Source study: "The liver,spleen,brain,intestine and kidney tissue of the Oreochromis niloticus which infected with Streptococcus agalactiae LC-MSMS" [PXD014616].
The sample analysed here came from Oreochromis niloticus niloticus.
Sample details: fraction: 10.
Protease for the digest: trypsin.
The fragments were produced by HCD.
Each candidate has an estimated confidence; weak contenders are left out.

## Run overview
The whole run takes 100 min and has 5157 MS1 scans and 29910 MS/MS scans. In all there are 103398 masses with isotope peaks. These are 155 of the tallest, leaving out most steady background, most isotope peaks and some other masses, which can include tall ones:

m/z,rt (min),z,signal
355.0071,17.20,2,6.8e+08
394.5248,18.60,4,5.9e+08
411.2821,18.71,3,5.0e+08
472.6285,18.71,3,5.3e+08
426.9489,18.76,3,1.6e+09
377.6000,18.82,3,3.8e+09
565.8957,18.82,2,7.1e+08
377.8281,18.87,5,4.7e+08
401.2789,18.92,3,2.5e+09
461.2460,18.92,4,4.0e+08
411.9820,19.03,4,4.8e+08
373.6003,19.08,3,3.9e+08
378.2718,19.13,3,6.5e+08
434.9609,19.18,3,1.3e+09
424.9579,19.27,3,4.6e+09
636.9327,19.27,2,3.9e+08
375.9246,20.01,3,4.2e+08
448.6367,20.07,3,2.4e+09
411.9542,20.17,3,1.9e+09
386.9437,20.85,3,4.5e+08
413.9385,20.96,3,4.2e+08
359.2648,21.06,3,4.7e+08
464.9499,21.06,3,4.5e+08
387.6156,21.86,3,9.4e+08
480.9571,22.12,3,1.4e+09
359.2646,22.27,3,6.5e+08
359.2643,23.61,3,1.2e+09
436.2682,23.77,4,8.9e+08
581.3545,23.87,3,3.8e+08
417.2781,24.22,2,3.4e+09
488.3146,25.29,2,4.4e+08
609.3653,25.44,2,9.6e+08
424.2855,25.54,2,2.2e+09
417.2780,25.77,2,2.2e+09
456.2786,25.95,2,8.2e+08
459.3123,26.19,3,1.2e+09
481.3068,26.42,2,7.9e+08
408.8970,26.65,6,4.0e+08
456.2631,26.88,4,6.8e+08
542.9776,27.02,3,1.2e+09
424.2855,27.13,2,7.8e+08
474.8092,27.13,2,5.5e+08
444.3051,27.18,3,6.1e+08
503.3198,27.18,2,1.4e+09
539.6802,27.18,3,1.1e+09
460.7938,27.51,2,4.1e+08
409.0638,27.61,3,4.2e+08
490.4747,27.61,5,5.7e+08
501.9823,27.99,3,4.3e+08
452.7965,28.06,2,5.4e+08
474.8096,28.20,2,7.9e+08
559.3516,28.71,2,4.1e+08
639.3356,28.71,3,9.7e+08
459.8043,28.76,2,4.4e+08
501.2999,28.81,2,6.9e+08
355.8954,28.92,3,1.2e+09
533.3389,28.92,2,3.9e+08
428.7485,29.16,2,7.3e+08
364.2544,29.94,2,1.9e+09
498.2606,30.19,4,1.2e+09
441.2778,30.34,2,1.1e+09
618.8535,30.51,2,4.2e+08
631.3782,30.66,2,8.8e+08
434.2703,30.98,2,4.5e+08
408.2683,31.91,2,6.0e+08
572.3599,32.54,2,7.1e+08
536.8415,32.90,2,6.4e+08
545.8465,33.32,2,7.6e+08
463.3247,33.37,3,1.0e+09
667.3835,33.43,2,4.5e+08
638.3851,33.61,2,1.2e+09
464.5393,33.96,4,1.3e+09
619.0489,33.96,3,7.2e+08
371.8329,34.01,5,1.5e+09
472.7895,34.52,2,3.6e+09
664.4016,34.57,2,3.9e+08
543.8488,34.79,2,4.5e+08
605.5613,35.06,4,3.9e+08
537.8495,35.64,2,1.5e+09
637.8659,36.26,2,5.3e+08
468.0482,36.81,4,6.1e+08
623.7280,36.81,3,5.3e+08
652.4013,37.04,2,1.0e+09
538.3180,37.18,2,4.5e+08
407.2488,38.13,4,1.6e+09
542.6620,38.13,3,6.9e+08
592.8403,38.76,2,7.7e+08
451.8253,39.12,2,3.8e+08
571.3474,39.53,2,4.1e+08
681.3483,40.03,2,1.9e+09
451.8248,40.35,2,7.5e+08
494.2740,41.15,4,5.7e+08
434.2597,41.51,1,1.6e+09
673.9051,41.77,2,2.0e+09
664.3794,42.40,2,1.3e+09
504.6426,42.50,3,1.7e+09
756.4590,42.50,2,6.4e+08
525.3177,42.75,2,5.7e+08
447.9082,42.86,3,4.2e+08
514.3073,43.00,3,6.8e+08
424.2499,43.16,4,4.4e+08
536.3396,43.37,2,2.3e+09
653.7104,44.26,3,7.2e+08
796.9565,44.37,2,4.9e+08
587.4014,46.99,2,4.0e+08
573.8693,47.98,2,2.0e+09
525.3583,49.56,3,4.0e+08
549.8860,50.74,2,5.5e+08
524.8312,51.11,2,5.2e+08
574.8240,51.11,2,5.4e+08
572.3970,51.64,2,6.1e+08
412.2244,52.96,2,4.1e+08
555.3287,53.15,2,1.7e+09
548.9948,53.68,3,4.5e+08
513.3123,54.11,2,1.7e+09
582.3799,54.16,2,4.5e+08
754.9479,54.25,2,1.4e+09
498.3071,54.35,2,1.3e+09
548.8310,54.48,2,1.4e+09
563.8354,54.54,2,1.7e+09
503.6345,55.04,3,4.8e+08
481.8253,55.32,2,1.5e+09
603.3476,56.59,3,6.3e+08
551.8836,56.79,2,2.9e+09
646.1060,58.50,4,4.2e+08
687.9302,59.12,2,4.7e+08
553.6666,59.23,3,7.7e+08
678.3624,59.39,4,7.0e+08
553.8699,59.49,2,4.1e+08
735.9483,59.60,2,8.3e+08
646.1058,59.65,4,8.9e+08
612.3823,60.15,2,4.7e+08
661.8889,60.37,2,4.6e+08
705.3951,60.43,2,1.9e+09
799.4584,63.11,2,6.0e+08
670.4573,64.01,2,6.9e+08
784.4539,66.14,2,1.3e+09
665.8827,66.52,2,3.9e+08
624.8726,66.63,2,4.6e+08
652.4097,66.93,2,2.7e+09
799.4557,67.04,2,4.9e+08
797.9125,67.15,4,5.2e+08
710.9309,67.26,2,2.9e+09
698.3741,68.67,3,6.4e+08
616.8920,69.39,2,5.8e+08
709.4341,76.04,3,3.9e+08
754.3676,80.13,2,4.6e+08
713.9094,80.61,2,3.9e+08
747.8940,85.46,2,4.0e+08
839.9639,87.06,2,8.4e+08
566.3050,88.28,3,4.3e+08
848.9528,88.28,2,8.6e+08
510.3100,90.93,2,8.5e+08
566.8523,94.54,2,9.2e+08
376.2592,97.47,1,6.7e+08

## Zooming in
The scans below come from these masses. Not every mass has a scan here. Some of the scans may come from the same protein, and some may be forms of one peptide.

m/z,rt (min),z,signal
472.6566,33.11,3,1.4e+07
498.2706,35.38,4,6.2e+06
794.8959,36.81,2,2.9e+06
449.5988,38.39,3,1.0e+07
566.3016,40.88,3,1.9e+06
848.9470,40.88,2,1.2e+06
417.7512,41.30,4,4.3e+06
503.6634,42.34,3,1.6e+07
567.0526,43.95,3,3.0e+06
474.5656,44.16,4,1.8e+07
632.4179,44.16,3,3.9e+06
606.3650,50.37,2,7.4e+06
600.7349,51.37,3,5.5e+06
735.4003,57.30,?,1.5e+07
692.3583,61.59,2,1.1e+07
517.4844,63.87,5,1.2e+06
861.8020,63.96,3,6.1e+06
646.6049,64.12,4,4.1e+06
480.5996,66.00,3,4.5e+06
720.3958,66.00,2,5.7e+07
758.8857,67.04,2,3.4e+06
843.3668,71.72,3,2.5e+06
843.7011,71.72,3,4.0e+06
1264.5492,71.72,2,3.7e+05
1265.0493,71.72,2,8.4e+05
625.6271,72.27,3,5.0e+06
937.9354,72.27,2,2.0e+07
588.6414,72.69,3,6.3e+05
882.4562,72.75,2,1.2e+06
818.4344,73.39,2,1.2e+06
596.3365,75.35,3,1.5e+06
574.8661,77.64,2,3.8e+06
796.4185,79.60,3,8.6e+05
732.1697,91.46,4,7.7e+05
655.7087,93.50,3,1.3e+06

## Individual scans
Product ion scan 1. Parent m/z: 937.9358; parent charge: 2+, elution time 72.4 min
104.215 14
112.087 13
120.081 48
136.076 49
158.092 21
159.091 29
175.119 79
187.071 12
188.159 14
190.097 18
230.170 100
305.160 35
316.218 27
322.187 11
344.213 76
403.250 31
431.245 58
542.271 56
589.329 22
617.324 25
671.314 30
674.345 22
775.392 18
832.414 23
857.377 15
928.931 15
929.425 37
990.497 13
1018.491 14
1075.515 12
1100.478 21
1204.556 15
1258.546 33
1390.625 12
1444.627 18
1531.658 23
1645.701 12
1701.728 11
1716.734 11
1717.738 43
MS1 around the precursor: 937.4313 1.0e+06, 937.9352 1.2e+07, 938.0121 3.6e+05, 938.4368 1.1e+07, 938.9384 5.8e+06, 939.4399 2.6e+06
Assignment: [TMT6plex]-NSWGTGWGEEGYFR
Est. probability: 0.99
Ion assignments:
- imm. R-NH3, 112.087
- imm. F, 120.081
- imm. Y, 136.076
- y1-NH3+, 158.092
- imm. W, 159.091
- y1+, 175.119
- int. GE, 187.071
- tag ion, 230.170
- y2-NH3+, 305.160
- a1+, 316.218
- y2+, 322.187
- b1+, 344.213
- a2+, 403.250
- b2+, 431.245
- y4+, 542.271
- a3+, 589.329
- b3+, 617.324
- y5+, 671.314
- b4+, 674.345
- b5+, 775.392
- b6+, 832.414
- y7+, 857.377
- prec-H2O++, 928.931
- prec-NH3++, 929.425
- a7+, 990.497
- b7+, 1018.491
- b8+, 1075.515
- y9+, 1100.478
- b9+, 1204.556
- y11+, 1258.546
- b11+, 1390.625
- y12+, 1444.627
- y13+, 1531.658

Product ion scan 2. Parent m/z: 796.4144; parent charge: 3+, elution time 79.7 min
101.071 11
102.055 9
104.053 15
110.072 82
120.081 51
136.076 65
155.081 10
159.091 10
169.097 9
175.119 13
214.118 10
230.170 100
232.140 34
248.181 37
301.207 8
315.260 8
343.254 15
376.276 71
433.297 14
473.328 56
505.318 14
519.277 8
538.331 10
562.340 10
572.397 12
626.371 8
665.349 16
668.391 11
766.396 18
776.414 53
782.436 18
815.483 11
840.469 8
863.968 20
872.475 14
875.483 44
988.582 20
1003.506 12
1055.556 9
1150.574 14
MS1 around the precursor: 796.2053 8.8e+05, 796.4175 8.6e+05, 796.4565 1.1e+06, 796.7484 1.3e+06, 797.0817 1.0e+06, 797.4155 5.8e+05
Assignment: [TMT6plex]-NLGFDVILYNDQTC[Carbamidomethyl]EK[TMT6plex]
Est. probability: 0.90
Ion assignments:
- imm. Q, 101.071
- imm. E, 102.055
- imm. F, 120.081
- imm. Y, 136.076
- tag ion, 230.170
- y1+, 376.276
- y2+, 505.318
- y3+, 665.349
- y4+, 766.396
- b5+, 776.414
- b6+, 875.483

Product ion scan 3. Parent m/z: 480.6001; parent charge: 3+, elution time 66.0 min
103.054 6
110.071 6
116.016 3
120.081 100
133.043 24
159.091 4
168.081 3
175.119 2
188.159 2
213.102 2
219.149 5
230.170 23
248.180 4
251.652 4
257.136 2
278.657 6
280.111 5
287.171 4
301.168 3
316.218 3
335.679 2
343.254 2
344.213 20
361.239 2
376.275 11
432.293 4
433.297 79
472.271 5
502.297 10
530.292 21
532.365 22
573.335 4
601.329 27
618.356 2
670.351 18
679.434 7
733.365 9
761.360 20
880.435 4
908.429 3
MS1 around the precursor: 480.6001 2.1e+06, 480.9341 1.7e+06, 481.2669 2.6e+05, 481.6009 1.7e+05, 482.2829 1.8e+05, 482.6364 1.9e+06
Assignment: [TMT6plex]-NWAC[Carbamidomethyl]FVGK[TMT6plex]
Est. probability: 0.99
Ion assignments:
- imm. F, 120.081
- imm. C(cam), 133.043
- imm. W, 159.091
- tag ion, 230.170
- a1+, 316.218
- b1+, 344.213
- y1+, 376.275
- y2+, 433.297
- a2+, 502.297
- b2+, 530.292
- y3+, 532.365
- a3+, 573.335
- b3+, 601.329
- y4+, 679.434
- a4+, 733.365
- b4+, 761.360
- a5+, 880.435
- b5+, 908.429

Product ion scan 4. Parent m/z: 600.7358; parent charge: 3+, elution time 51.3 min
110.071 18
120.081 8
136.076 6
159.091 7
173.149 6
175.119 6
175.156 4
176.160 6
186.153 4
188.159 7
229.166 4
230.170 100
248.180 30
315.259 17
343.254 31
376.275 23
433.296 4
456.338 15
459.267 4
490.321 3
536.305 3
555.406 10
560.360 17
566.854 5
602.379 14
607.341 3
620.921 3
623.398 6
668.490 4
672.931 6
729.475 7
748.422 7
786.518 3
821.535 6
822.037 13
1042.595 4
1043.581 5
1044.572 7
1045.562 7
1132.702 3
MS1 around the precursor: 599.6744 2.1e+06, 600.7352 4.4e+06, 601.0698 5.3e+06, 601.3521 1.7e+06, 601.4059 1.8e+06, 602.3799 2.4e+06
Assignment: [TMT6plex]-IIVLGASK[TMT6plex]PSK[TMT6plex]
Est. probability: 0.99
Ion assignments:
- tag ion, 230.170
- a1+, 315.259
- b1+, 343.254
- y1+, 376.275
- b2+, 456.338
- b3+, 555.406
- y3+, 560.360
- y7++, 566.854
- b8++, 620.921
- y8++, 623.398
- b4+, 668.490
- y9++, 672.931
- y10++, 729.475
- y7+, 1132.702

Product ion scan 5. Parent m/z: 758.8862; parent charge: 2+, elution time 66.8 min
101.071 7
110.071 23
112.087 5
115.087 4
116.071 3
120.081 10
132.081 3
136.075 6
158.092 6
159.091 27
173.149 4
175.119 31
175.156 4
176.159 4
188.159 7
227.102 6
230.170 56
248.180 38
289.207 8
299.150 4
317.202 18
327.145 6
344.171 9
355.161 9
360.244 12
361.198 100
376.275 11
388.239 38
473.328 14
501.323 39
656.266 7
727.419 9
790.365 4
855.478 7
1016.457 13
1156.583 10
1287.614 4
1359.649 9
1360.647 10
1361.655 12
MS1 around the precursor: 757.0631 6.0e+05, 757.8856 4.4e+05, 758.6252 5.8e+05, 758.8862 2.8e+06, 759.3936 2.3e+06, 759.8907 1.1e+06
Assignment: [TMT6plex]-SALPEQWDWR
Est. probability: 0.99
Ion assignments:
- imm. Q, 101.071
- imm. R-NH3, 112.087
- y1-NH3+, 158.092
- imm. W, 159.091
- y1+, 175.119
- int. PE, 227.102
- tag ion, 230.170
- a1+, 289.207
- b1+, 317.202
- y2-NH3+, 344.171
- int. PEQ, 355.161
- a2+, 360.244
- y2+, 361.198
- b2+, 388.239
- a3+, 473.328
- b3+, 501.323
- int. PEQWD, 656.266
- b5+, 727.419
- y5+, 790.365
- b6+, 855.478
- y7+, 1016.457
- b8+, 1156.583

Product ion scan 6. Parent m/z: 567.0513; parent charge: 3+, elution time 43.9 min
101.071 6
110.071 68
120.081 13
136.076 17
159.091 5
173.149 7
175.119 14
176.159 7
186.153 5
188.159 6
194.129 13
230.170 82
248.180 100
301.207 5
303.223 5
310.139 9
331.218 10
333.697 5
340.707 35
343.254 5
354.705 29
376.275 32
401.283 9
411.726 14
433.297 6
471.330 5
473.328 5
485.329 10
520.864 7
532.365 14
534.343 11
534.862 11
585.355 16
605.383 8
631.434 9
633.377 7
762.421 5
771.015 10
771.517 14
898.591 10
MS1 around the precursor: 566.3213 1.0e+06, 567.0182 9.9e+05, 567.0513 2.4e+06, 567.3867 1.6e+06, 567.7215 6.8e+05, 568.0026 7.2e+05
Assignment: [TMT6plex]-TIK[TMT6plex]PAVVGVK[TMT6plex]
Est. probability: 0.50
Next best: [TMT6plex]-TLK[TMT6plex]PAVVGVK[TMT6plex] (0.50)
I/L variants: identical fragment masses.
Ion assignments for the leading candidate:
- tag ion, 230.170
- a1+, 303.223
- b1+, 331.218
- y1+, 376.275
- b3++, 401.283
- b5++, 485.329
- y3+, 532.365
- b6++, 534.862
- y4+, 631.434
- y7+, 898.591

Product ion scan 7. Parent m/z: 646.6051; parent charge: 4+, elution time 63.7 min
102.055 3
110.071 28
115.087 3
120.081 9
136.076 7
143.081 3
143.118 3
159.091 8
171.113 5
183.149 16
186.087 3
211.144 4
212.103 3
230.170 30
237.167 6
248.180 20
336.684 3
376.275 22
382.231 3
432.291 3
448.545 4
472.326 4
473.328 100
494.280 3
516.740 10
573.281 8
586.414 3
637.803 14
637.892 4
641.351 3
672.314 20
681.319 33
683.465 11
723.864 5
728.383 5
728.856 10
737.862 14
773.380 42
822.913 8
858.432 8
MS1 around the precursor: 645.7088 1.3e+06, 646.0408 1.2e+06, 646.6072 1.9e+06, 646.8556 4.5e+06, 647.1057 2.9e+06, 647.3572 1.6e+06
Assignment: [TMT6plex]-RGNDEC[Carbamidomethyl]AIESIAVAANPIPK[TMT6plex]
Est. probability: 0.99
Ion assignments:
- imm. E, 102.055
- int. AA-CO, 115.087
- int. AA, 143.081
- int. AV-CO, 143.118
- int. AV, 171.113
- int. PI-CO, 183.149
- int. AN, 186.087
- int. PI, 211.144
- int. NP, 212.103
- tag ion, 230.170
- y2++, 237.167
- b4++, 336.684
- y1+, 376.275
- y2+, 473.328
- b7++, 516.740
- b8++, 573.281
- y3+, 586.414
- b9++, 637.803
- b10-H2O++, 672.314
- b10++, 681.319
- y4+, 683.465
- b11-H2O++, 728.856
- b11++, 737.862
- b12++, 773.380
- b13++, 822.913
- b14++, 858.432

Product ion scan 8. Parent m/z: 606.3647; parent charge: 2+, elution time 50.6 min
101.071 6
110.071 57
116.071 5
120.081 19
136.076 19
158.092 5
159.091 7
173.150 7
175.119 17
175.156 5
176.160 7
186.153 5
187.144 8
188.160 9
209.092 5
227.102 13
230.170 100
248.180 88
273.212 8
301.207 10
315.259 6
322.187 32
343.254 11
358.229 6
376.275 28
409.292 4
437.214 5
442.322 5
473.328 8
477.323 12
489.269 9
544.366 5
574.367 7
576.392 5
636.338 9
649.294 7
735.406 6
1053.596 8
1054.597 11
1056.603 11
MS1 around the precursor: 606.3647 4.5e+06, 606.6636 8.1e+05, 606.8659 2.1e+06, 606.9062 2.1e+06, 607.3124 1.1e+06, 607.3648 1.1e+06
Assignment: [TMT6plex]-AGMFVTK[TMT6plex]
Est. probability: 0.99
Ion assignments:
- imm. F, 120.081
- tag ion, 230.170
- a1+, 273.212
- b1+, 301.207
- b2+, 358.229
- y1+, 376.275
- y2+, 477.323
- b3+, 489.269
- y3+, 576.392
- b4+, 636.338
- b5+, 735.406

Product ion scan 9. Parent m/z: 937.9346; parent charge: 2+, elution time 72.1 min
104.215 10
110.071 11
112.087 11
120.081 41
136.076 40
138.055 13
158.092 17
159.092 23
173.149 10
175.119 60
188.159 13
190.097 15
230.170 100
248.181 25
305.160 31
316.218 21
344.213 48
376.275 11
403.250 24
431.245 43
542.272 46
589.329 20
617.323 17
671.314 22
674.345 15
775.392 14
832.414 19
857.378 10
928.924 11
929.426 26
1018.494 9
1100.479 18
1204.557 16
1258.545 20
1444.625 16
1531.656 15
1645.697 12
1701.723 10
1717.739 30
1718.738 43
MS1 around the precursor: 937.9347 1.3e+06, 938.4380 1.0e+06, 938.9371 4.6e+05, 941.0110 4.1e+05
Same precursor as scan 1 and at about the same time. Recurring here: that scan's y1+, y4+, y5+, y7+, y9+, y11+, y12+ and y13+.
Assignment: [TMT6plex]-NSWGTGWGEEGYFR
Est. probability: 0.99
Ion assignments:
- imm. R-NH3, 112.087
- imm. F, 120.081
- imm. Y, 136.076
- y1-NH3+, 158.092
- imm. W, 159.092
- y1+, 175.119
- tag ion, 230.170
- y2-NH3+, 305.160
- a1+, 316.218
- b1+, 344.213
- a2+, 403.250
- b2+, 431.245
- y4+, 542.272
- a3+, 589.329
- b3+, 617.323
- y5+, 671.314
- b4+, 674.345
- b5+, 775.392
- b6+, 832.414
- y7+, 857.378
- prec-H2O++, 928.924
- prec-NH3++, 929.426
- b7+, 1018.494
- y9+, 1100.479
- b9+, 1204.557
- y11+, 1258.545
- y12+, 1444.625
- y13+, 1531.656

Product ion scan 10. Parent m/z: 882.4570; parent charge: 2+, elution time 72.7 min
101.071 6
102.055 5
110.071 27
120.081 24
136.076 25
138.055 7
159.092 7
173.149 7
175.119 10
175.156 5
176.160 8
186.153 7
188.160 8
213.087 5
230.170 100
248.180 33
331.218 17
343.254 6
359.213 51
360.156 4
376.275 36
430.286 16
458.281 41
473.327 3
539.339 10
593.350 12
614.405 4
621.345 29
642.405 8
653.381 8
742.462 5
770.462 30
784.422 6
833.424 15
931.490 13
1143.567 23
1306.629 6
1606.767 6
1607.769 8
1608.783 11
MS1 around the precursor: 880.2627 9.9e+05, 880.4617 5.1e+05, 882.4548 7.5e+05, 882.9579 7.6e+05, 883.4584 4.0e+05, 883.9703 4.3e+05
Assignment: [TMT6plex]-EVYPDFMNYK[TMT6plex]
Est. probability: 0.99
Ion assignments:
- imm. E, 102.055
- imm. F, 120.081
- imm. Y, 136.076
- int. PD, 213.087
- tag ion, 230.170
- a1+, 331.218
- b1+, 359.213
- int. PDF, 360.156
- y1+, 376.275
- a2+, 430.286
- b2+, 458.281
- y2+, 539.339
- a3+, 593.350
- b3+, 621.345
- y3+, 653.381
- y4+, 784.422
- b5+, 833.424
- y5+, 931.490
- y7+, 1143.567
- y8+, 1306.629

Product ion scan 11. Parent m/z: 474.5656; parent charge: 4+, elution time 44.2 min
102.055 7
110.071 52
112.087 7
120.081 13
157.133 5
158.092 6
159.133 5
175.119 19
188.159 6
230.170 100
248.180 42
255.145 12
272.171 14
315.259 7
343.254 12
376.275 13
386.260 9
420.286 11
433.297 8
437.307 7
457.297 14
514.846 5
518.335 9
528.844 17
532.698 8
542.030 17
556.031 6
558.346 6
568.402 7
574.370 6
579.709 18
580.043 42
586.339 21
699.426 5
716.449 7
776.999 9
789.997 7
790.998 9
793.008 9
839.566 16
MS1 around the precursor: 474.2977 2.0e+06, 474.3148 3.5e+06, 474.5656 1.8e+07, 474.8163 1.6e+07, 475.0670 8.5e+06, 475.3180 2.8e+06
Assignment: [TMT6plex]-INELK[TMT6plex]PLK[TMT6plex]PR
Est. probability: 0.99
Ion assignments:
- imm. E, 102.055
- imm. R-NH3, 112.087
- y1-NH3+, 158.092
- y1+, 175.119
- tag ion, 230.170
- y2-NH3+, 255.145
- y2+, 272.171
- a1+, 315.259
- b1+, 343.254
- y5++, 420.286
- y7+++, 437.307
- b2+, 457.297
- y9+++, 518.335
- b5++, 528.844
- b8+++, 542.030
- a3+, 558.346
- int. LK[TMT6plex]P, 568.402
- b3+, 586.339
- b4+, 699.426
- y9++, 776.999
- y5+, 839.566

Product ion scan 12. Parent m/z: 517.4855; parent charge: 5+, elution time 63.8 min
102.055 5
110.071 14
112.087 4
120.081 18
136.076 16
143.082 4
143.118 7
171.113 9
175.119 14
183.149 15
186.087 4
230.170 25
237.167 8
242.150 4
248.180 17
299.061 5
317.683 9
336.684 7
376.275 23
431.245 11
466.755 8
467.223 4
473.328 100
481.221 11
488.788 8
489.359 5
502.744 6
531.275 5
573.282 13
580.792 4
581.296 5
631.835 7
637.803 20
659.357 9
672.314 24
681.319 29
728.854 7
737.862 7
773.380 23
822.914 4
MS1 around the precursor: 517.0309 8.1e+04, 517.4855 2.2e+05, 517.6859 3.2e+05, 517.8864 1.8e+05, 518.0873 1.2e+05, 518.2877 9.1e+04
The same neutral mass as scan 7, at another charge and at about the same time. Shared peaks include scan 7's b9++, b10++, b11++, b12++, b13++, y1+, y2+ and y2++.
Assignment: [TMT6plex]-RGNDEC[Carbamidomethyl]AIESIAVAANPIPK[TMT6plex]
Est. probability: 0.99
Ion assignments:
- imm. E, 102.055
- imm. R-NH3, 112.087
- int. AA, 143.082
- int. AV-CO, 143.118
- int. AV, 171.113
- int. AN, 186.087
- tag ion, 230.170
- y2++, 237.167
- int. AVA, 242.150
- b4++, 336.684
- y1+, 376.275
- y2+, 473.328
- b6++, 481.221
- b8++, 573.282
- b9++, 637.803
- b10-H2O++, 672.314
- b10++, 681.319
- b11-H2O++, 728.854
- b11++, 737.862
- b12++, 773.380
- b13++, 822.914

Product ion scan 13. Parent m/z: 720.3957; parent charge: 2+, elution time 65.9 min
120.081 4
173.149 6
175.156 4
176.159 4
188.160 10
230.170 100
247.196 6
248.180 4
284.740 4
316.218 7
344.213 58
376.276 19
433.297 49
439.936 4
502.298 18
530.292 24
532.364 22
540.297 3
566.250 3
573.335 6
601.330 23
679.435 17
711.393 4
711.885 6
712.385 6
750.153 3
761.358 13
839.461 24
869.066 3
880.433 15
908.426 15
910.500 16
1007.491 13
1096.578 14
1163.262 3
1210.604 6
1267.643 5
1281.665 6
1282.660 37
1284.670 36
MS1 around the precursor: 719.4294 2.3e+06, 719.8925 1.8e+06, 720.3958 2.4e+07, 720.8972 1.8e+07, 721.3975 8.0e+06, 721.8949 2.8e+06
Same neutral mass as scan 3, at another charge and at about the same time. The peaks in common include that scan's b2+, b3+, b4+, b5+, y1+, y2+, y3+ and y4+.
Assignment: [TMT6plex]-NWAC[Carbamidomethyl]FVGK[TMT6plex]
Est. probability: 0.99
Ion assignments:
- imm. F, 120.081
- tag ion, 230.170
- a1+, 316.218
- b1+, 344.213
- y1+, 376.276
- y2+, 433.297
- a2+, 502.298
- b2+, 530.292
- y3+, 532.364
- a3+, 573.335
- b3+, 601.330
- y4+, 679.435
- prec-H2O++, 711.393
- prec-NH3++, 711.885
- prec-NH3++ isotope, 712.385
- b4+, 761.358
- y5+, 839.461
- a5+, 880.433
- b5+, 908.426
- y6+, 910.500
- b6+, 1007.491
- y7+, 1096.578

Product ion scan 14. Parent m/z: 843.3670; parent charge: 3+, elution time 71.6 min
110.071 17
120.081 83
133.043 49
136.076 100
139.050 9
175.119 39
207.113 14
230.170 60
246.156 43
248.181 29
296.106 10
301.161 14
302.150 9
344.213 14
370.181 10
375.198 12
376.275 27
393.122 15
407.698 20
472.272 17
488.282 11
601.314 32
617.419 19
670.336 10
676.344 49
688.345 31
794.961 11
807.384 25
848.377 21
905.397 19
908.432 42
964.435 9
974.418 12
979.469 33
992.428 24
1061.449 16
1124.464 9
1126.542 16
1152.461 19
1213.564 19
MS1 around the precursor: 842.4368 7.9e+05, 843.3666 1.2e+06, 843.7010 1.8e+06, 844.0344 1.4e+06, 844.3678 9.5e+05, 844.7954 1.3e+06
Assignment: [TMT6plex]-NQESC[Carbamidomethyl]GSC[Carbamidomethyl]YSFATMGMLEAR
Est. probability: 0.99
Ion assignments:
- imm. F, 120.081
- imm. C(cam), 133.043
- imm. Y, 136.076
- y1+, 175.119
- tag ion, 230.170
- y2+, 246.156
- y5-H2O++, 301.161
- int. GML, 302.150
- b1+, 344.213
- y3+, 375.198
- b2+, 472.272
- y4+, 488.282
- b3+, 601.314
- b4-H2O+, 670.336
- y6+, 676.344
- b4+, 688.345
- y7+, 807.384
- b5+, 848.377
- b6+, 905.397
- y8+, 908.432
- a7+, 964.435
- b7-H2O+, 974.418
- y9+, 979.469
- b7+, 992.428
- a8+, 1124.464
- y10+, 1126.542
- b8+, 1152.461
- y11+, 1213.564

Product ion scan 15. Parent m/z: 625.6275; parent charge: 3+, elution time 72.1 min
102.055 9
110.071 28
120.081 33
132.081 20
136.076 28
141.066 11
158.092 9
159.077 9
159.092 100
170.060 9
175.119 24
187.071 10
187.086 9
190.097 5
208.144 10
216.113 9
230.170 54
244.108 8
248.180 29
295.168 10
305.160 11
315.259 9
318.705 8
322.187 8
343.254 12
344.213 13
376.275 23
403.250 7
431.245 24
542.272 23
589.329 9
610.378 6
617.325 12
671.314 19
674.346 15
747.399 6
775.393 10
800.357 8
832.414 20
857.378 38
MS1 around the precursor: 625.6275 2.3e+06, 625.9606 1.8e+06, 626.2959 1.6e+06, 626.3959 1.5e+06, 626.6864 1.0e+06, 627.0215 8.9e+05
The same neutral mass as scan 1, at another charge and at about the same time. Recurring here: scan 1's b4+, b5+, b6+, y1+, y2+, y4+, y5+ and y7+.
Assignment: [TMT6plex]-NSWGTGWGEEGYFR
Est. probability: 0.99
Ion assignments:
- imm. E, 102.055
- imm. F, 120.081
- imm. Y, 136.076
- int. GT-H2O, 141.066
- y1-NH3+, 158.092
- int. GT, 159.077
- imm. W, 159.092
- y1+, 175.119
- int. GE, 187.071
- int. WG-CO, 216.113
- tag ion, 230.170
- int. WG, 244.108
- y2-NH3+, 305.160
- y2+, 322.187
- b1+, 344.213
- a2+, 403.250
- b2+, 431.245
- y4+, 542.272
- a3+, 589.329
- b3+, 617.325
- y5+, 671.314
- b4+, 674.346
- a5+, 747.399
- b5+, 775.393
- y6+, 800.357
- b6+, 832.414
- y7+, 857.378

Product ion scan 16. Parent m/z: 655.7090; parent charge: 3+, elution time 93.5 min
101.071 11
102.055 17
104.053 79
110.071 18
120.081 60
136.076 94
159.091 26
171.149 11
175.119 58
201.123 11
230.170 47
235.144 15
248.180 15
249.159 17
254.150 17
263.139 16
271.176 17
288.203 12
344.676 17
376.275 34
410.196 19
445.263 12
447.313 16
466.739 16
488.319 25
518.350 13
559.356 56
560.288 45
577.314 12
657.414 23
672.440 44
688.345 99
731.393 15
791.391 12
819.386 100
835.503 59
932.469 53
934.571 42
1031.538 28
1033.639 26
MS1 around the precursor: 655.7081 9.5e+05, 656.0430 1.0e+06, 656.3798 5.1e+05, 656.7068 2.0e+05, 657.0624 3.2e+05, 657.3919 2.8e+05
Assignment: [TMT6plex]-TNDQMLVVYLASLIR
Est. probability: 0.99
Ion assignments:
- imm. Q, 101.071
- imm. M, 104.053
- imm. Y, 136.076
- y1+, 175.119
- int. SL, 201.123
- tag ion, 230.170
- int. VY-CO, 235.144
- int. VY, 263.139
- y2-NH3+, 271.176
- y2+, 288.203
- b2+, 445.263
- y4+, 488.319
- y5+, 559.356
- b3+, 560.288
- y6+, 672.440
- b4+, 688.345
- a5+, 791.391
- b5+, 819.386
- y7+, 835.503
- b6+, 932.469
- y8+, 934.571
- b7+, 1031.538
- y9+, 1033.639

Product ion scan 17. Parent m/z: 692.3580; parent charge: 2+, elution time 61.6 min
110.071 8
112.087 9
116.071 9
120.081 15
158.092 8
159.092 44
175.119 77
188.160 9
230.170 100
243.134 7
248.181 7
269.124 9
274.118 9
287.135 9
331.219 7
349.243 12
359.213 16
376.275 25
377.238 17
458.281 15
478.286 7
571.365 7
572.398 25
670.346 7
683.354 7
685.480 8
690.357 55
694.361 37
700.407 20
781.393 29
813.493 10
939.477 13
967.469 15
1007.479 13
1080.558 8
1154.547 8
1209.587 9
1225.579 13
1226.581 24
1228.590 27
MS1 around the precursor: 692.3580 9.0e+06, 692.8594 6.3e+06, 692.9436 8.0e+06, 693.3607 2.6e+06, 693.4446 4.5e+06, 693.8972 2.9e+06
Assignment: [TMT6plex]-FTTDSWIER
Est. probability: 0.99
Ion assignments:
- imm. R-NH3, 112.087
- imm. F, 120.081
- y1-NH3+, 158.092
- imm. W, 159.092
- y1+, 175.119
- tag ion, 230.170
- int. IE, 243.134
- int. SW, 274.118
- y2-NH3+, 287.135
- a1+, 349.243
- b1+, 377.238
- b2+, 478.286
- prec-H2O++, 683.354
- y5+, 690.357
- b4+, 694.361
- b5+, 781.393
- a6+, 939.477
- b6+, 967.469
- y8+, 1007.479
- b7+, 1080.558

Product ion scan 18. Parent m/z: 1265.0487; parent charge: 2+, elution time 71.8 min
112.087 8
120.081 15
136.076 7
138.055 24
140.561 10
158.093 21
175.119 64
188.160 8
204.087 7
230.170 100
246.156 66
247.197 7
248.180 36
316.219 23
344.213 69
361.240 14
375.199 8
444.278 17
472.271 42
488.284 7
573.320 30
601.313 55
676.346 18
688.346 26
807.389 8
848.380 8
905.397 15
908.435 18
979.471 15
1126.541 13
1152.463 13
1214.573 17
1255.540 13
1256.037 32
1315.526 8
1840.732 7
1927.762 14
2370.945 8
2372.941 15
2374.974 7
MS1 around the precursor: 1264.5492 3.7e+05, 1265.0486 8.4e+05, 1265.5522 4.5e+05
Assignment: [TMT6plex]-NQESC[Carbamidomethyl]GSC[Carbamidomethyl]YSFATMGMLEAR picked at isotope +1
Est. probability: 0.99
Ion assignments:
- imm. R-NH3, 112.087
- imm. F, 120.081
- imm. Y, 136.076
- y1-NH3+, 158.093
- y1+, 175.119
- tag ion, 230.170
- y2+, 246.156
- a1+, 316.219
- b1+, 344.213
- y3+, 375.199
- a2+, 444.278
- b2+, 472.271
- y4+, 488.284
- a3+, 573.320
- b3+, 601.313
- y6+, 676.346
- b4+, 688.346
- y7+, 807.389
- b5+, 848.380
- b6+, 905.397
- y8+, 908.435
- y9+, 979.471
- y10+, 1126.541
- b8+, 1152.463
- prec-H2O++, 1255.540
- prec-NH3++, 1256.037
- b9+, 1315.526
- y16+, 1840.732
- y17+, 1927.762

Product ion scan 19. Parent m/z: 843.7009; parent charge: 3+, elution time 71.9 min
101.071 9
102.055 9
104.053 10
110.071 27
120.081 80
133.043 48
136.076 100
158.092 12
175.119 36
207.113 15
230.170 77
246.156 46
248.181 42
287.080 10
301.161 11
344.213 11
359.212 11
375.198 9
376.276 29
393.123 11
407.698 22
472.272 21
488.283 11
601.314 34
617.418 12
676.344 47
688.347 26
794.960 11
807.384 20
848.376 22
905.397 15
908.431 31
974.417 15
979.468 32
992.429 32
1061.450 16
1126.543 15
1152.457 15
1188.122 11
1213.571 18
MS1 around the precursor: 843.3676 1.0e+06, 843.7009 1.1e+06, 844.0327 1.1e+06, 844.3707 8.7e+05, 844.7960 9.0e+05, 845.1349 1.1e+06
Assignment: [TMT6plex]-NQESC[Carbamidomethyl]GSC[Carbamidomethyl]YSFATMGMLEAR picked at isotope +1
Est. probability: 0.99
Ion assignments:
- imm. Q, 101.071
- imm. E, 102.055
- imm. M, 104.053
- imm. F, 120.081
- imm. C(cam), 133.043
- imm. Y, 136.076
- y1-NH3+, 158.092
- y1+, 175.119
- tag ion, 230.170
- y2+, 246.156
- y5-H2O++, 301.161
- b1+, 344.213
- y3+, 375.198
- b2+, 472.272
- y4+, 488.283
- b3+, 601.314
- y6+, 676.344
- b4+, 688.347
- y7+, 807.384
- b5+, 848.376
- b6+, 905.397
- y8+, 908.431
- b7-H2O+, 974.417
- y9+, 979.468
- b7+, 992.429
- y10+, 1126.543
- b8+, 1152.457
- y11+, 1213.571

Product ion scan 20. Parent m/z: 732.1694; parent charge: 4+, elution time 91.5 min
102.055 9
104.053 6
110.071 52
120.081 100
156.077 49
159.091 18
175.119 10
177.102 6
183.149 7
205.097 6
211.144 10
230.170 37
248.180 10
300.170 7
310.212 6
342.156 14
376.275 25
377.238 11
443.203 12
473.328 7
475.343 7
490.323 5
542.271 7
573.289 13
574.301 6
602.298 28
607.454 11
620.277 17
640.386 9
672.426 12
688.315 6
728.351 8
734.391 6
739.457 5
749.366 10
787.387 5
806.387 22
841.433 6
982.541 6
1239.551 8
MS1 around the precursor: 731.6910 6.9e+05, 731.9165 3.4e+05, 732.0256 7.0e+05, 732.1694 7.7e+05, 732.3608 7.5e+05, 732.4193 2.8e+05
Assignment: [TMT6plex]-PELAVENVVVHPLVLLSVVDHFNR picked at isotope +1
Est. probability: 0.90
Ion assignments:
- imm. E, 102.055
- imm. H, 110.071
- imm. F, 120.081
- y1+, 175.119
- tag ion, 230.170
- int. PLV, 310.212
- y4+, 573.289
- b4+, 640.386
- y5+, 688.315
- b5+, 739.457
- y6+, 787.387
- b7+, 982.541

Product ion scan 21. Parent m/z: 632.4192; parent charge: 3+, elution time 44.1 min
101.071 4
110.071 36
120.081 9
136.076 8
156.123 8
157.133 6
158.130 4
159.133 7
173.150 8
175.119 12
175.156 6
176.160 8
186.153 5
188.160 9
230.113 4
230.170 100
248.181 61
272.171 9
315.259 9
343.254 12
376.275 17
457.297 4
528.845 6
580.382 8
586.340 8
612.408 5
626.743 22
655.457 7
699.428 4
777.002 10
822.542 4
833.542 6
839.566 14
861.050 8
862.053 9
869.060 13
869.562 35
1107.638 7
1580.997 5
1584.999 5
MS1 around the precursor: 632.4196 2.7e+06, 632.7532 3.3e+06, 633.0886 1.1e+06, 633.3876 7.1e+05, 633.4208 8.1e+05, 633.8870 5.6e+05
The same neutral mass as scan 11, at another charge and at about the same time. The peaks in common include scan 11's b2+, b3+, b4+, b5++, y1+, y2+, y5+ and y9++.
Assignment: [TMT6plex]-INELK[TMT6plex]PLK[TMT6plex]PR
Est. probability: 0.99
Ion assignments:
- y1+, 175.119
- tag ion, 230.170
- y2+, 272.171
- a1+, 315.259
- b1+, 343.254
- b2+, 457.297
- b5++, 528.845
- b3+, 586.340
- y3-NH3+, 612.408
- prec-NH3+++, 626.743
- y7++, 655.457
- b4+, 699.428
- y9++, 777.002
- y5-NH3+, 822.542
- y5+, 839.566

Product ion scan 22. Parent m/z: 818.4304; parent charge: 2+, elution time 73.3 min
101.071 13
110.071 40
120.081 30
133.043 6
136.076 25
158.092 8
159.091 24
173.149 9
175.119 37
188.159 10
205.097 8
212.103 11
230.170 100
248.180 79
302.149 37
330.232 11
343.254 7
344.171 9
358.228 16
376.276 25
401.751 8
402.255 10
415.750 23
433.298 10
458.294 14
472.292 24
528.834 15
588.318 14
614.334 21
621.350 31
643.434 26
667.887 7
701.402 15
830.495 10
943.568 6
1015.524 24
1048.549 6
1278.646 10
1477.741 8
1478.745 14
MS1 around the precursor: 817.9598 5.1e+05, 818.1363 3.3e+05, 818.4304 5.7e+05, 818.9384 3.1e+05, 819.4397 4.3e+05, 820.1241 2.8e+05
Assignment: [TMT6plex]-QTEIAQDIFWR
Est. probability: 0.90
Ion assignments:
- imm. Q, 101.071
- imm. F, 120.081
- y1-NH3+, 158.092
- imm. W, 159.091
- y1+, 175.119
- tag ion, 230.170
- a1+, 330.232
- y2-NH3+, 344.171
- b1+, 358.228
- b3+, 588.318
- y4+, 621.350
- b4+, 701.402
- b7+, 1015.524
- y8+, 1048.549
- y10+, 1278.646

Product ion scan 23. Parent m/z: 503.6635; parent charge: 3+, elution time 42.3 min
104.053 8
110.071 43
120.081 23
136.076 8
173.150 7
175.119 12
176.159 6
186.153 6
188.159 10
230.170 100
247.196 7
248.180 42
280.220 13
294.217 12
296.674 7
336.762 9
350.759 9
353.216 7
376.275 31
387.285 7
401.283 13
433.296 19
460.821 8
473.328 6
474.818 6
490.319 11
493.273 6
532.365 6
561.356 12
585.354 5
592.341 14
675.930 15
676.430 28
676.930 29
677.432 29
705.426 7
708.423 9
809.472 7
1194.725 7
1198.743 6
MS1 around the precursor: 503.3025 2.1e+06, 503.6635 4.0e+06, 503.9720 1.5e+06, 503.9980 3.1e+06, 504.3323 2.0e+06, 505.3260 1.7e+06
Assignment: [TMT6plex]-K[TMT6plex]LTFANK[TMT6plex]
Est. probability: 0.99
Ion assignments:
- imm. F, 120.081
- tag ion, 230.170
- b1++, 294.217
- b2++, 350.759
- y1+, 376.275
- b3++, 401.283
- b4++, 474.818
- y2+, 490.319
- y3+, 561.356
- y4+, 708.423
- y5+, 809.472

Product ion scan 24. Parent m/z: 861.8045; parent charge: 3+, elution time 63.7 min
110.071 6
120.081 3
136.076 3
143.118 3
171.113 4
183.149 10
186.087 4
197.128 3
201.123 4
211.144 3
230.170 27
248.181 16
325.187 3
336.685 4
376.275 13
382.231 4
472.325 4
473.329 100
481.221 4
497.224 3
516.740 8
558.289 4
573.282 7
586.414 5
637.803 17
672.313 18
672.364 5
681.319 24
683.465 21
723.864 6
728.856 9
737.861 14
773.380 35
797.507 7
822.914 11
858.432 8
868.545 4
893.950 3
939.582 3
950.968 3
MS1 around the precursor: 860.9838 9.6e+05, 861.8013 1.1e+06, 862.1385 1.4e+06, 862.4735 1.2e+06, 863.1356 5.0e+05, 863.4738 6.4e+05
Same neutral mass as scan 7, at another charge and at about the same time. The peaks in common include scan 7's b11++, b12++, b13++, b14++, y1+, y2+, y3+ and y4+.
Assignment: [TMT6plex]-RGNDEC[Carbamidomethyl]AIESIAVAANPIPK[TMT6plex]
Est. probability: 0.99
Ion assignments:
- int. AV-CO, 143.118
- int. AV, 171.113
- int. PI-CO, 183.149
- int. AN, 186.087
- int. SI, 201.123
- int. PI, 211.144
- tag ion, 230.170
- int. NPI, 325.187
- b4++, 336.685
- y1+, 376.275
- y2+, 473.329
- b6++, 481.221
- b7++, 516.740
- b8++, 573.282
- y3+, 586.414
- b9++, 637.803
- b10-H2O++, 672.313
- b4+, 672.364
- b10++, 681.319
- y4+, 683.465
- b11-H2O++, 728.856
- b11++, 737.861
- b12++, 773.380
- y5+, 797.507
- b13++, 822.914
- b14++, 858.432
- y6+, 868.545
- b15++, 893.950
- y7+, 939.582
- b16++, 950.968

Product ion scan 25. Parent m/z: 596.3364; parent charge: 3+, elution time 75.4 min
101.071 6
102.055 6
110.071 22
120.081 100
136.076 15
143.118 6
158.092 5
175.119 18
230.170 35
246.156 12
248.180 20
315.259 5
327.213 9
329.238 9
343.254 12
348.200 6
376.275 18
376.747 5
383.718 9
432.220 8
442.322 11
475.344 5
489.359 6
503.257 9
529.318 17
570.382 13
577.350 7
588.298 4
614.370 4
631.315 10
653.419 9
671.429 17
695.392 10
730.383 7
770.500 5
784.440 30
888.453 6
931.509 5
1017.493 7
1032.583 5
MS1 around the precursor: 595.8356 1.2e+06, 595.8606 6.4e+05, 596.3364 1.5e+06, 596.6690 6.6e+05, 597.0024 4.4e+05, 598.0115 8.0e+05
Assignment: [TMT6plex]-VIQTVESAVQAGEAR
Est. probability: 0.99
Ion assignments:
- imm. Q, 101.071
- imm. E, 102.055
- y1-NH3+, 158.092
- y1+, 175.119
- tag ion, 230.170
- y2+, 246.156
- b1+, 329.238
- y4+, 432.220
- b2+, 442.322
- y5+, 503.257
- b3+, 570.382
- y6+, 631.315
- b4-H2O+, 653.419
- b4+, 671.429
- y7+, 730.383
- b5+, 770.500
- y9+, 888.453
- y10+, 1017.493

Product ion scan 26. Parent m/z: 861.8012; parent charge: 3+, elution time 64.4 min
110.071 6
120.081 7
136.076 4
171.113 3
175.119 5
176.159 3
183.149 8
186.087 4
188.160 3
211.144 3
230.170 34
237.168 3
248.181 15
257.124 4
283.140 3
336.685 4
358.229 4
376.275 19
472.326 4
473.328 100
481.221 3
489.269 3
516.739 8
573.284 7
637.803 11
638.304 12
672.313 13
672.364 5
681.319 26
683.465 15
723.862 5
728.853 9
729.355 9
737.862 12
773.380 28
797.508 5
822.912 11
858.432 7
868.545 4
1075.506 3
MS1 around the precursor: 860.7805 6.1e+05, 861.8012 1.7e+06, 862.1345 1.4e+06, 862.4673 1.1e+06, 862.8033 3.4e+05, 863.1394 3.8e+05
Same neutral mass as scan 12, at another charge. The peaks in common include that scan's b9++, b10++, b11++, b12++, b13++, y1+, y2+ and y2++.
Assignment: [TMT6plex]-RGNDEC[Carbamidomethyl]AIESIAVAANPIPK[TMT6plex]
Est. probability: 0.99
Ion assignments:
- int. AV, 171.113
- int. PI-CO, 183.149
- int. AN, 186.087
- int. PI, 211.144
- tag ion, 230.170
- y2++, 237.168
- int. AAN, 257.124
- int. ANP, 283.140
- b4++, 336.685
- y1+, 376.275
- y2+, 473.328
- b6++, 481.221
- b7++, 516.739
- b8++, 573.284
- b9++, 637.803
- b9++ isotope, 638.304
- b10-H2O++, 672.313
- b4+, 672.364
- b10++, 681.319
- y4+, 683.465
- b11-H2O++, 728.853
- b11-NH3++, 729.355
- b11++, 737.862
- b12++, 773.380
- y5+, 797.508
- b13++, 822.912
- b14++, 858.432
- y6+, 868.545

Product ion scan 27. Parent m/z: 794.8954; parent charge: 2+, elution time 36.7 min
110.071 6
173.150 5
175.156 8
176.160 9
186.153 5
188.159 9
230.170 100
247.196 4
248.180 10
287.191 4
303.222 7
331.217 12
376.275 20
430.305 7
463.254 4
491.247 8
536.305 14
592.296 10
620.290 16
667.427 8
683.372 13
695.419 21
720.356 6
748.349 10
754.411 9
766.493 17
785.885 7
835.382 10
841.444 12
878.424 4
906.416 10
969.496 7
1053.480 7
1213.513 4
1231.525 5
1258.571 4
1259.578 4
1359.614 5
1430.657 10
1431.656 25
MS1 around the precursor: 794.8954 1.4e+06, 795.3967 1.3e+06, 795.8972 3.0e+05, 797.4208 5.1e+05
Assignment: [TMT6plex]-TC[Carbamidomethyl]EQSAFC[Carbamidomethyl]K[TMT6plex]
Est. probability: 0.99
Ion assignments:
- tag ion, 230.170
- a1+, 303.222
- b1+, 331.217
- y1+, 376.275
- a2+, 463.254
- b2+, 491.247
- y2+, 536.305
- a3+, 592.296
- b3+, 620.290
- y3+, 683.372
- a4+, 720.356
- b4+, 748.349
- y4+, 754.411
- prec-H2O++, 785.885
- b5+, 835.382
- y5+, 841.444
- a6+, 878.424
- b6+, 906.416
- y6+, 969.496
- b7+, 1053.480
- b8+, 1213.513
- y8+, 1258.571
- y8+ isotope, 1259.578

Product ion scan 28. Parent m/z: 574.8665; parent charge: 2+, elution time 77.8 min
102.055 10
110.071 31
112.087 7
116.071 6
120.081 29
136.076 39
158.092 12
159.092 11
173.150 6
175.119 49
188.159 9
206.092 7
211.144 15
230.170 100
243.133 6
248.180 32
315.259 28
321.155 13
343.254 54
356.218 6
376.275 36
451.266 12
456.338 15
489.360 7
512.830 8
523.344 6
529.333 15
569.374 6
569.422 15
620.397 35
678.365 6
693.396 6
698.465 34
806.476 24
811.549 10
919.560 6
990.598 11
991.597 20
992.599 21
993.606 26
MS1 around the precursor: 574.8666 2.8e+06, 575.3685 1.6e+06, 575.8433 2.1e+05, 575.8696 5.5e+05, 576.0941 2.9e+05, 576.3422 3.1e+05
Assignment: [TMT6plex]-LLLELYR
Est. probability: 0.99
Ion assignments:
- imm. E, 102.055
- imm. R-NH3, 112.087
- imm. Y, 136.076
- y1-NH3+, 158.092
- y1+, 175.119
- tag ion, 230.170
- a1+, 315.259
- y2-NH3+, 321.155
- b1+, 343.254
- int. LLE, 356.218
- y3+, 451.266
- b2+, 456.338
- b3+, 569.422
- y5+, 693.396
- b4+, 698.465
- y6+, 806.476
- b5+, 811.549

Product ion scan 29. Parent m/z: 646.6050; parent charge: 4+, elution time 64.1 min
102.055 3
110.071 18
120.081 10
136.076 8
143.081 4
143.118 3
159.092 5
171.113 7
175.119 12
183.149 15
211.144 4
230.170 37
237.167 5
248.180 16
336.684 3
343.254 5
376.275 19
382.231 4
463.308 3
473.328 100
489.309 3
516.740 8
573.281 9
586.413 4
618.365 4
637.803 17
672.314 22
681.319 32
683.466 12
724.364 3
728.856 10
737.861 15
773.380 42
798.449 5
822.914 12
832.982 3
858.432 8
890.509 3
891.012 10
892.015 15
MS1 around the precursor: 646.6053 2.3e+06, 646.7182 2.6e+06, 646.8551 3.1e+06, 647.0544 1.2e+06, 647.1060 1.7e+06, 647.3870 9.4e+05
The same neutral mass as scan 12, in a different charge state and at about the same time. Shared peaks include scan 12's b9++, b10++, b11++, b12++, b13++, y1+, y2+ and y2++.
Assignment: [TMT6plex]-RGNDEC[Carbamidomethyl]AIESIAVAANPIPK[TMT6plex]
Est. probability: 0.99
Ion assignments:
- imm. E, 102.055
- int. AA, 143.081
- int. AV-CO, 143.118
- int. AV, 171.113
- int. PI-CO, 183.149
- int. PI, 211.144
- tag ion, 230.170
- y2++, 237.167
- b4++, 336.684
- y1+, 376.275
- y2+, 473.328
- b7++, 516.740
- b8++, 573.281
- y3+, 586.413
- b9++, 637.803
- b10-H2O++, 672.314
- b10++, 681.319
- y4+, 683.466
- b11-H2O++, 728.856
- b11++, 737.861
- b12++, 773.380
- b13++, 822.914
- b14++, 858.432

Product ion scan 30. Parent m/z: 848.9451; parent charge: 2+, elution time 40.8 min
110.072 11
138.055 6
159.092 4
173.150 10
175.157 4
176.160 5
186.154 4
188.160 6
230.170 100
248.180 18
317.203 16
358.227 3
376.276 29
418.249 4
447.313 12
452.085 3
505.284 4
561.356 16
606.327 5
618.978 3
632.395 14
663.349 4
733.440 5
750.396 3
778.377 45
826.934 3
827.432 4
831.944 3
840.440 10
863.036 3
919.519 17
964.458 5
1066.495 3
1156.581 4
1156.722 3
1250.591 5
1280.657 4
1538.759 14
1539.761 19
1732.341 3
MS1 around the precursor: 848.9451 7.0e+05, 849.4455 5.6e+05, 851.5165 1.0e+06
Assignment: [TMT6plex]-STSTGDWTANAK[TMT6plex]
Est. probability: 0.99
Ion assignments:
- imm. W, 159.092
- tag ion, 230.170
- b1+, 317.203
- y1+, 376.276
- b2+, 418.249
- y2+, 447.313
- b3+, 505.284
- y3+, 561.356
- b4+, 606.327
- y4+, 632.395
- b5+, 663.349
- y5+, 733.440
- b6+, 778.377
- prec-NH3++, 840.440
- y6+, 919.519
- b7+, 964.458
- b10+, 1250.591

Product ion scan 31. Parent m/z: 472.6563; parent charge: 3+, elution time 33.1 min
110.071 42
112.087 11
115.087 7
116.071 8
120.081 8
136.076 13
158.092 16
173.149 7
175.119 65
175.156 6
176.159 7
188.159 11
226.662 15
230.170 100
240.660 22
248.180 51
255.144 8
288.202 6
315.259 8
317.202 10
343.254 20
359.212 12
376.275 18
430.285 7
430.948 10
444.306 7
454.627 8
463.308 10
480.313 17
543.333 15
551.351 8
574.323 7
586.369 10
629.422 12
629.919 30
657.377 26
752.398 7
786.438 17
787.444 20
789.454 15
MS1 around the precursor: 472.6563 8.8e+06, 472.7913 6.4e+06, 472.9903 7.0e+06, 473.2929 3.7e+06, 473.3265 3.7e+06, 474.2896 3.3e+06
Assignment: [TMT6plex]-SLVGK[TMT6plex]PK[TMT6plex]
Est. probability: 0.45
Next best: [TMT6plex]-SIVGK[TMT6plex]PK[TMT6plex] (0.45)
I/L variants: identical fragment masses.
Ion assignments for the leading candidate:
- tag ion, 230.170
- b1+, 317.202
- y1+, 376.275
- b2+, 430.285
- y4++, 444.306
- b4+, 586.369

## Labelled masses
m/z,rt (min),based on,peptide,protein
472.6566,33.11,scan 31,[TMT6plex]-SLVGK[TMT6plex]PK[TMT6plex] (I or L uncertain),CASP7
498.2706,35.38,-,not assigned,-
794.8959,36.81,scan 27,[TMT6plex]-TC[Carbamidomethyl]EQSAFC[Carbamidomethyl]K[TMT6plex],GANAB
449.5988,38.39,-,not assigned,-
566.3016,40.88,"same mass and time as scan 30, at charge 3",[TMT6plex]-STSTGDWTANAK[TMT6plex],MARS1
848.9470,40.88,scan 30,[TMT6plex]-STSTGDWTANAK[TMT6plex],MARS1
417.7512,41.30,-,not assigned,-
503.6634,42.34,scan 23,[TMT6plex]-K[TMT6plex]LTFANK[TMT6plex],GANAB
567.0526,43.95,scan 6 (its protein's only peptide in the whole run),[TMT6plex]-TIK[TMT6plex]PAVVGVK[TMT6plex] (I or L uncertain),CACNA2D1 (rests on one peptide)
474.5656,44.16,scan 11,[TMT6plex]-INELK[TMT6plex]PLK[TMT6plex]PR,GANAB
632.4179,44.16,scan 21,[TMT6plex]-INELK[TMT6plex]PLK[TMT6plex]PR,GANAB
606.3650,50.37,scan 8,[TMT6plex]-AGMFVTK[TMT6plex],MARS1
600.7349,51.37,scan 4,[TMT6plex]-IIVLGASK[TMT6plex]PSK[TMT6plex],GANAB
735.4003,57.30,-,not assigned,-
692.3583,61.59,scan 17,[TMT6plex]-FTTDSWIER,GANAB
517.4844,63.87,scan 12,[TMT6plex]-RGNDEC[Carbamidomethyl]AIESIAVAANPIPK[TMT6plex],CTSC
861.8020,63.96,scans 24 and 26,[TMT6plex]-RGNDEC[Carbamidomethyl]AIESIAVAANPIPK[TMT6plex],CTSC
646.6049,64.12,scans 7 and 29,[TMT6plex]-RGNDEC[Carbamidomethyl]AIESIAVAANPIPK[TMT6plex],CTSC
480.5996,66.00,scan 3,[TMT6plex]-NWAC[Carbamidomethyl]FVGK[TMT6plex],CTSC
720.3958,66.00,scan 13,[TMT6plex]-NWAC[Carbamidomethyl]FVGK[TMT6plex],CTSC
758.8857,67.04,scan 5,[TMT6plex]-SALPEQWDWR,CTSC
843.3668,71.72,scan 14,[TMT6plex]-NQESC[Carbamidomethyl]GSC[Carbamidomethyl]YSFATMGMLEAR,CTSC
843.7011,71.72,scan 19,[TMT6plex]-NQESC[Carbamidomethyl]GSC[Carbamidomethyl]YSFATMGMLEAR picked at isotope +1,CTSC
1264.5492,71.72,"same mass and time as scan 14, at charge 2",[TMT6plex]-NQESC[Carbamidomethyl]GSC[Carbamidomethyl]YSFATMGMLEAR,CTSC
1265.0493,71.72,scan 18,[TMT6plex]-NQESC[Carbamidomethyl]GSC[Carbamidomethyl]YSFATMGMLEAR picked at isotope +1,CTSC
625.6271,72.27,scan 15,[TMT6plex]-NSWGTGWGEEGYFR,CTSC
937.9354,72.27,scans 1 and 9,[TMT6plex]-NSWGTGWGEEGYFR,CTSC
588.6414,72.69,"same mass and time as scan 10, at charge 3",[TMT6plex]-EVYPDFMNYK[TMT6plex],CTSC
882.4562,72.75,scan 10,[TMT6plex]-EVYPDFMNYK[TMT6plex],CTSC
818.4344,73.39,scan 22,[TMT6plex]-QTEIAQDIFWR,MARS1
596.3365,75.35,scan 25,[TMT6plex]-VIQTVESAVQAGEAR,FOXK1
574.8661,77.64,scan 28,[TMT6plex]-LLLELYR,GANAB
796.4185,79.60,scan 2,[TMT6plex]-NLGFDVILYNDQTC[Carbamidomethyl]EK[TMT6plex],CASP7
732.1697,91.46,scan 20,[TMT6plex]-PELAVENVVVHPLVLLSVVDHFNR picked at isotope +1,PSMD7
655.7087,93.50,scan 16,[TMT6plex]-TNDQMLVVYLASLIR,PSMD7

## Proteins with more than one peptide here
- Scans 1, 3, 5, 7, 9, 10, 12, 13, 14, 15, 18, 19, 24, 26 and 29: 6 peptides of Dipeptidyl peptidase 1 (CTSC, I3JC51). These scans cover residues 131-138, 224-233, 246-265, 369-378, 421-434 and 437-456 of its 457 residues.
- Scans 2 and 31: 2 peptides of Caspase 7, apoptosis-related cysteine peptidase (CASP7, A0A669EKX7). These scans cover residues 110-125 and 180-186 of its 312 residues.
- Scans 4, 11, 17, 21, 23, 27 and 28: 6 peptides of Neutral alpha-glucosidase AB (GANAB, I3JCS3). These scans cover residues 33-41, 80-86, 96-105, 871-877 and 890-909 of its 951 residues.
- Scans 8, 22 and 30: 3 peptides of Methionine--tRNA ligase, cytoplasmic (MARS1, A0A669BC95). These scans cover residues 385-395, 491-502 and 680-686 of its 933 residues.
- Scans 16 and 20: 2 peptides of 26S proteasome non-ATPase regulatory subunit 7 (PSMD7, I3KC36). These scans cover residues 2-25 and 258-272 of its 337 residues.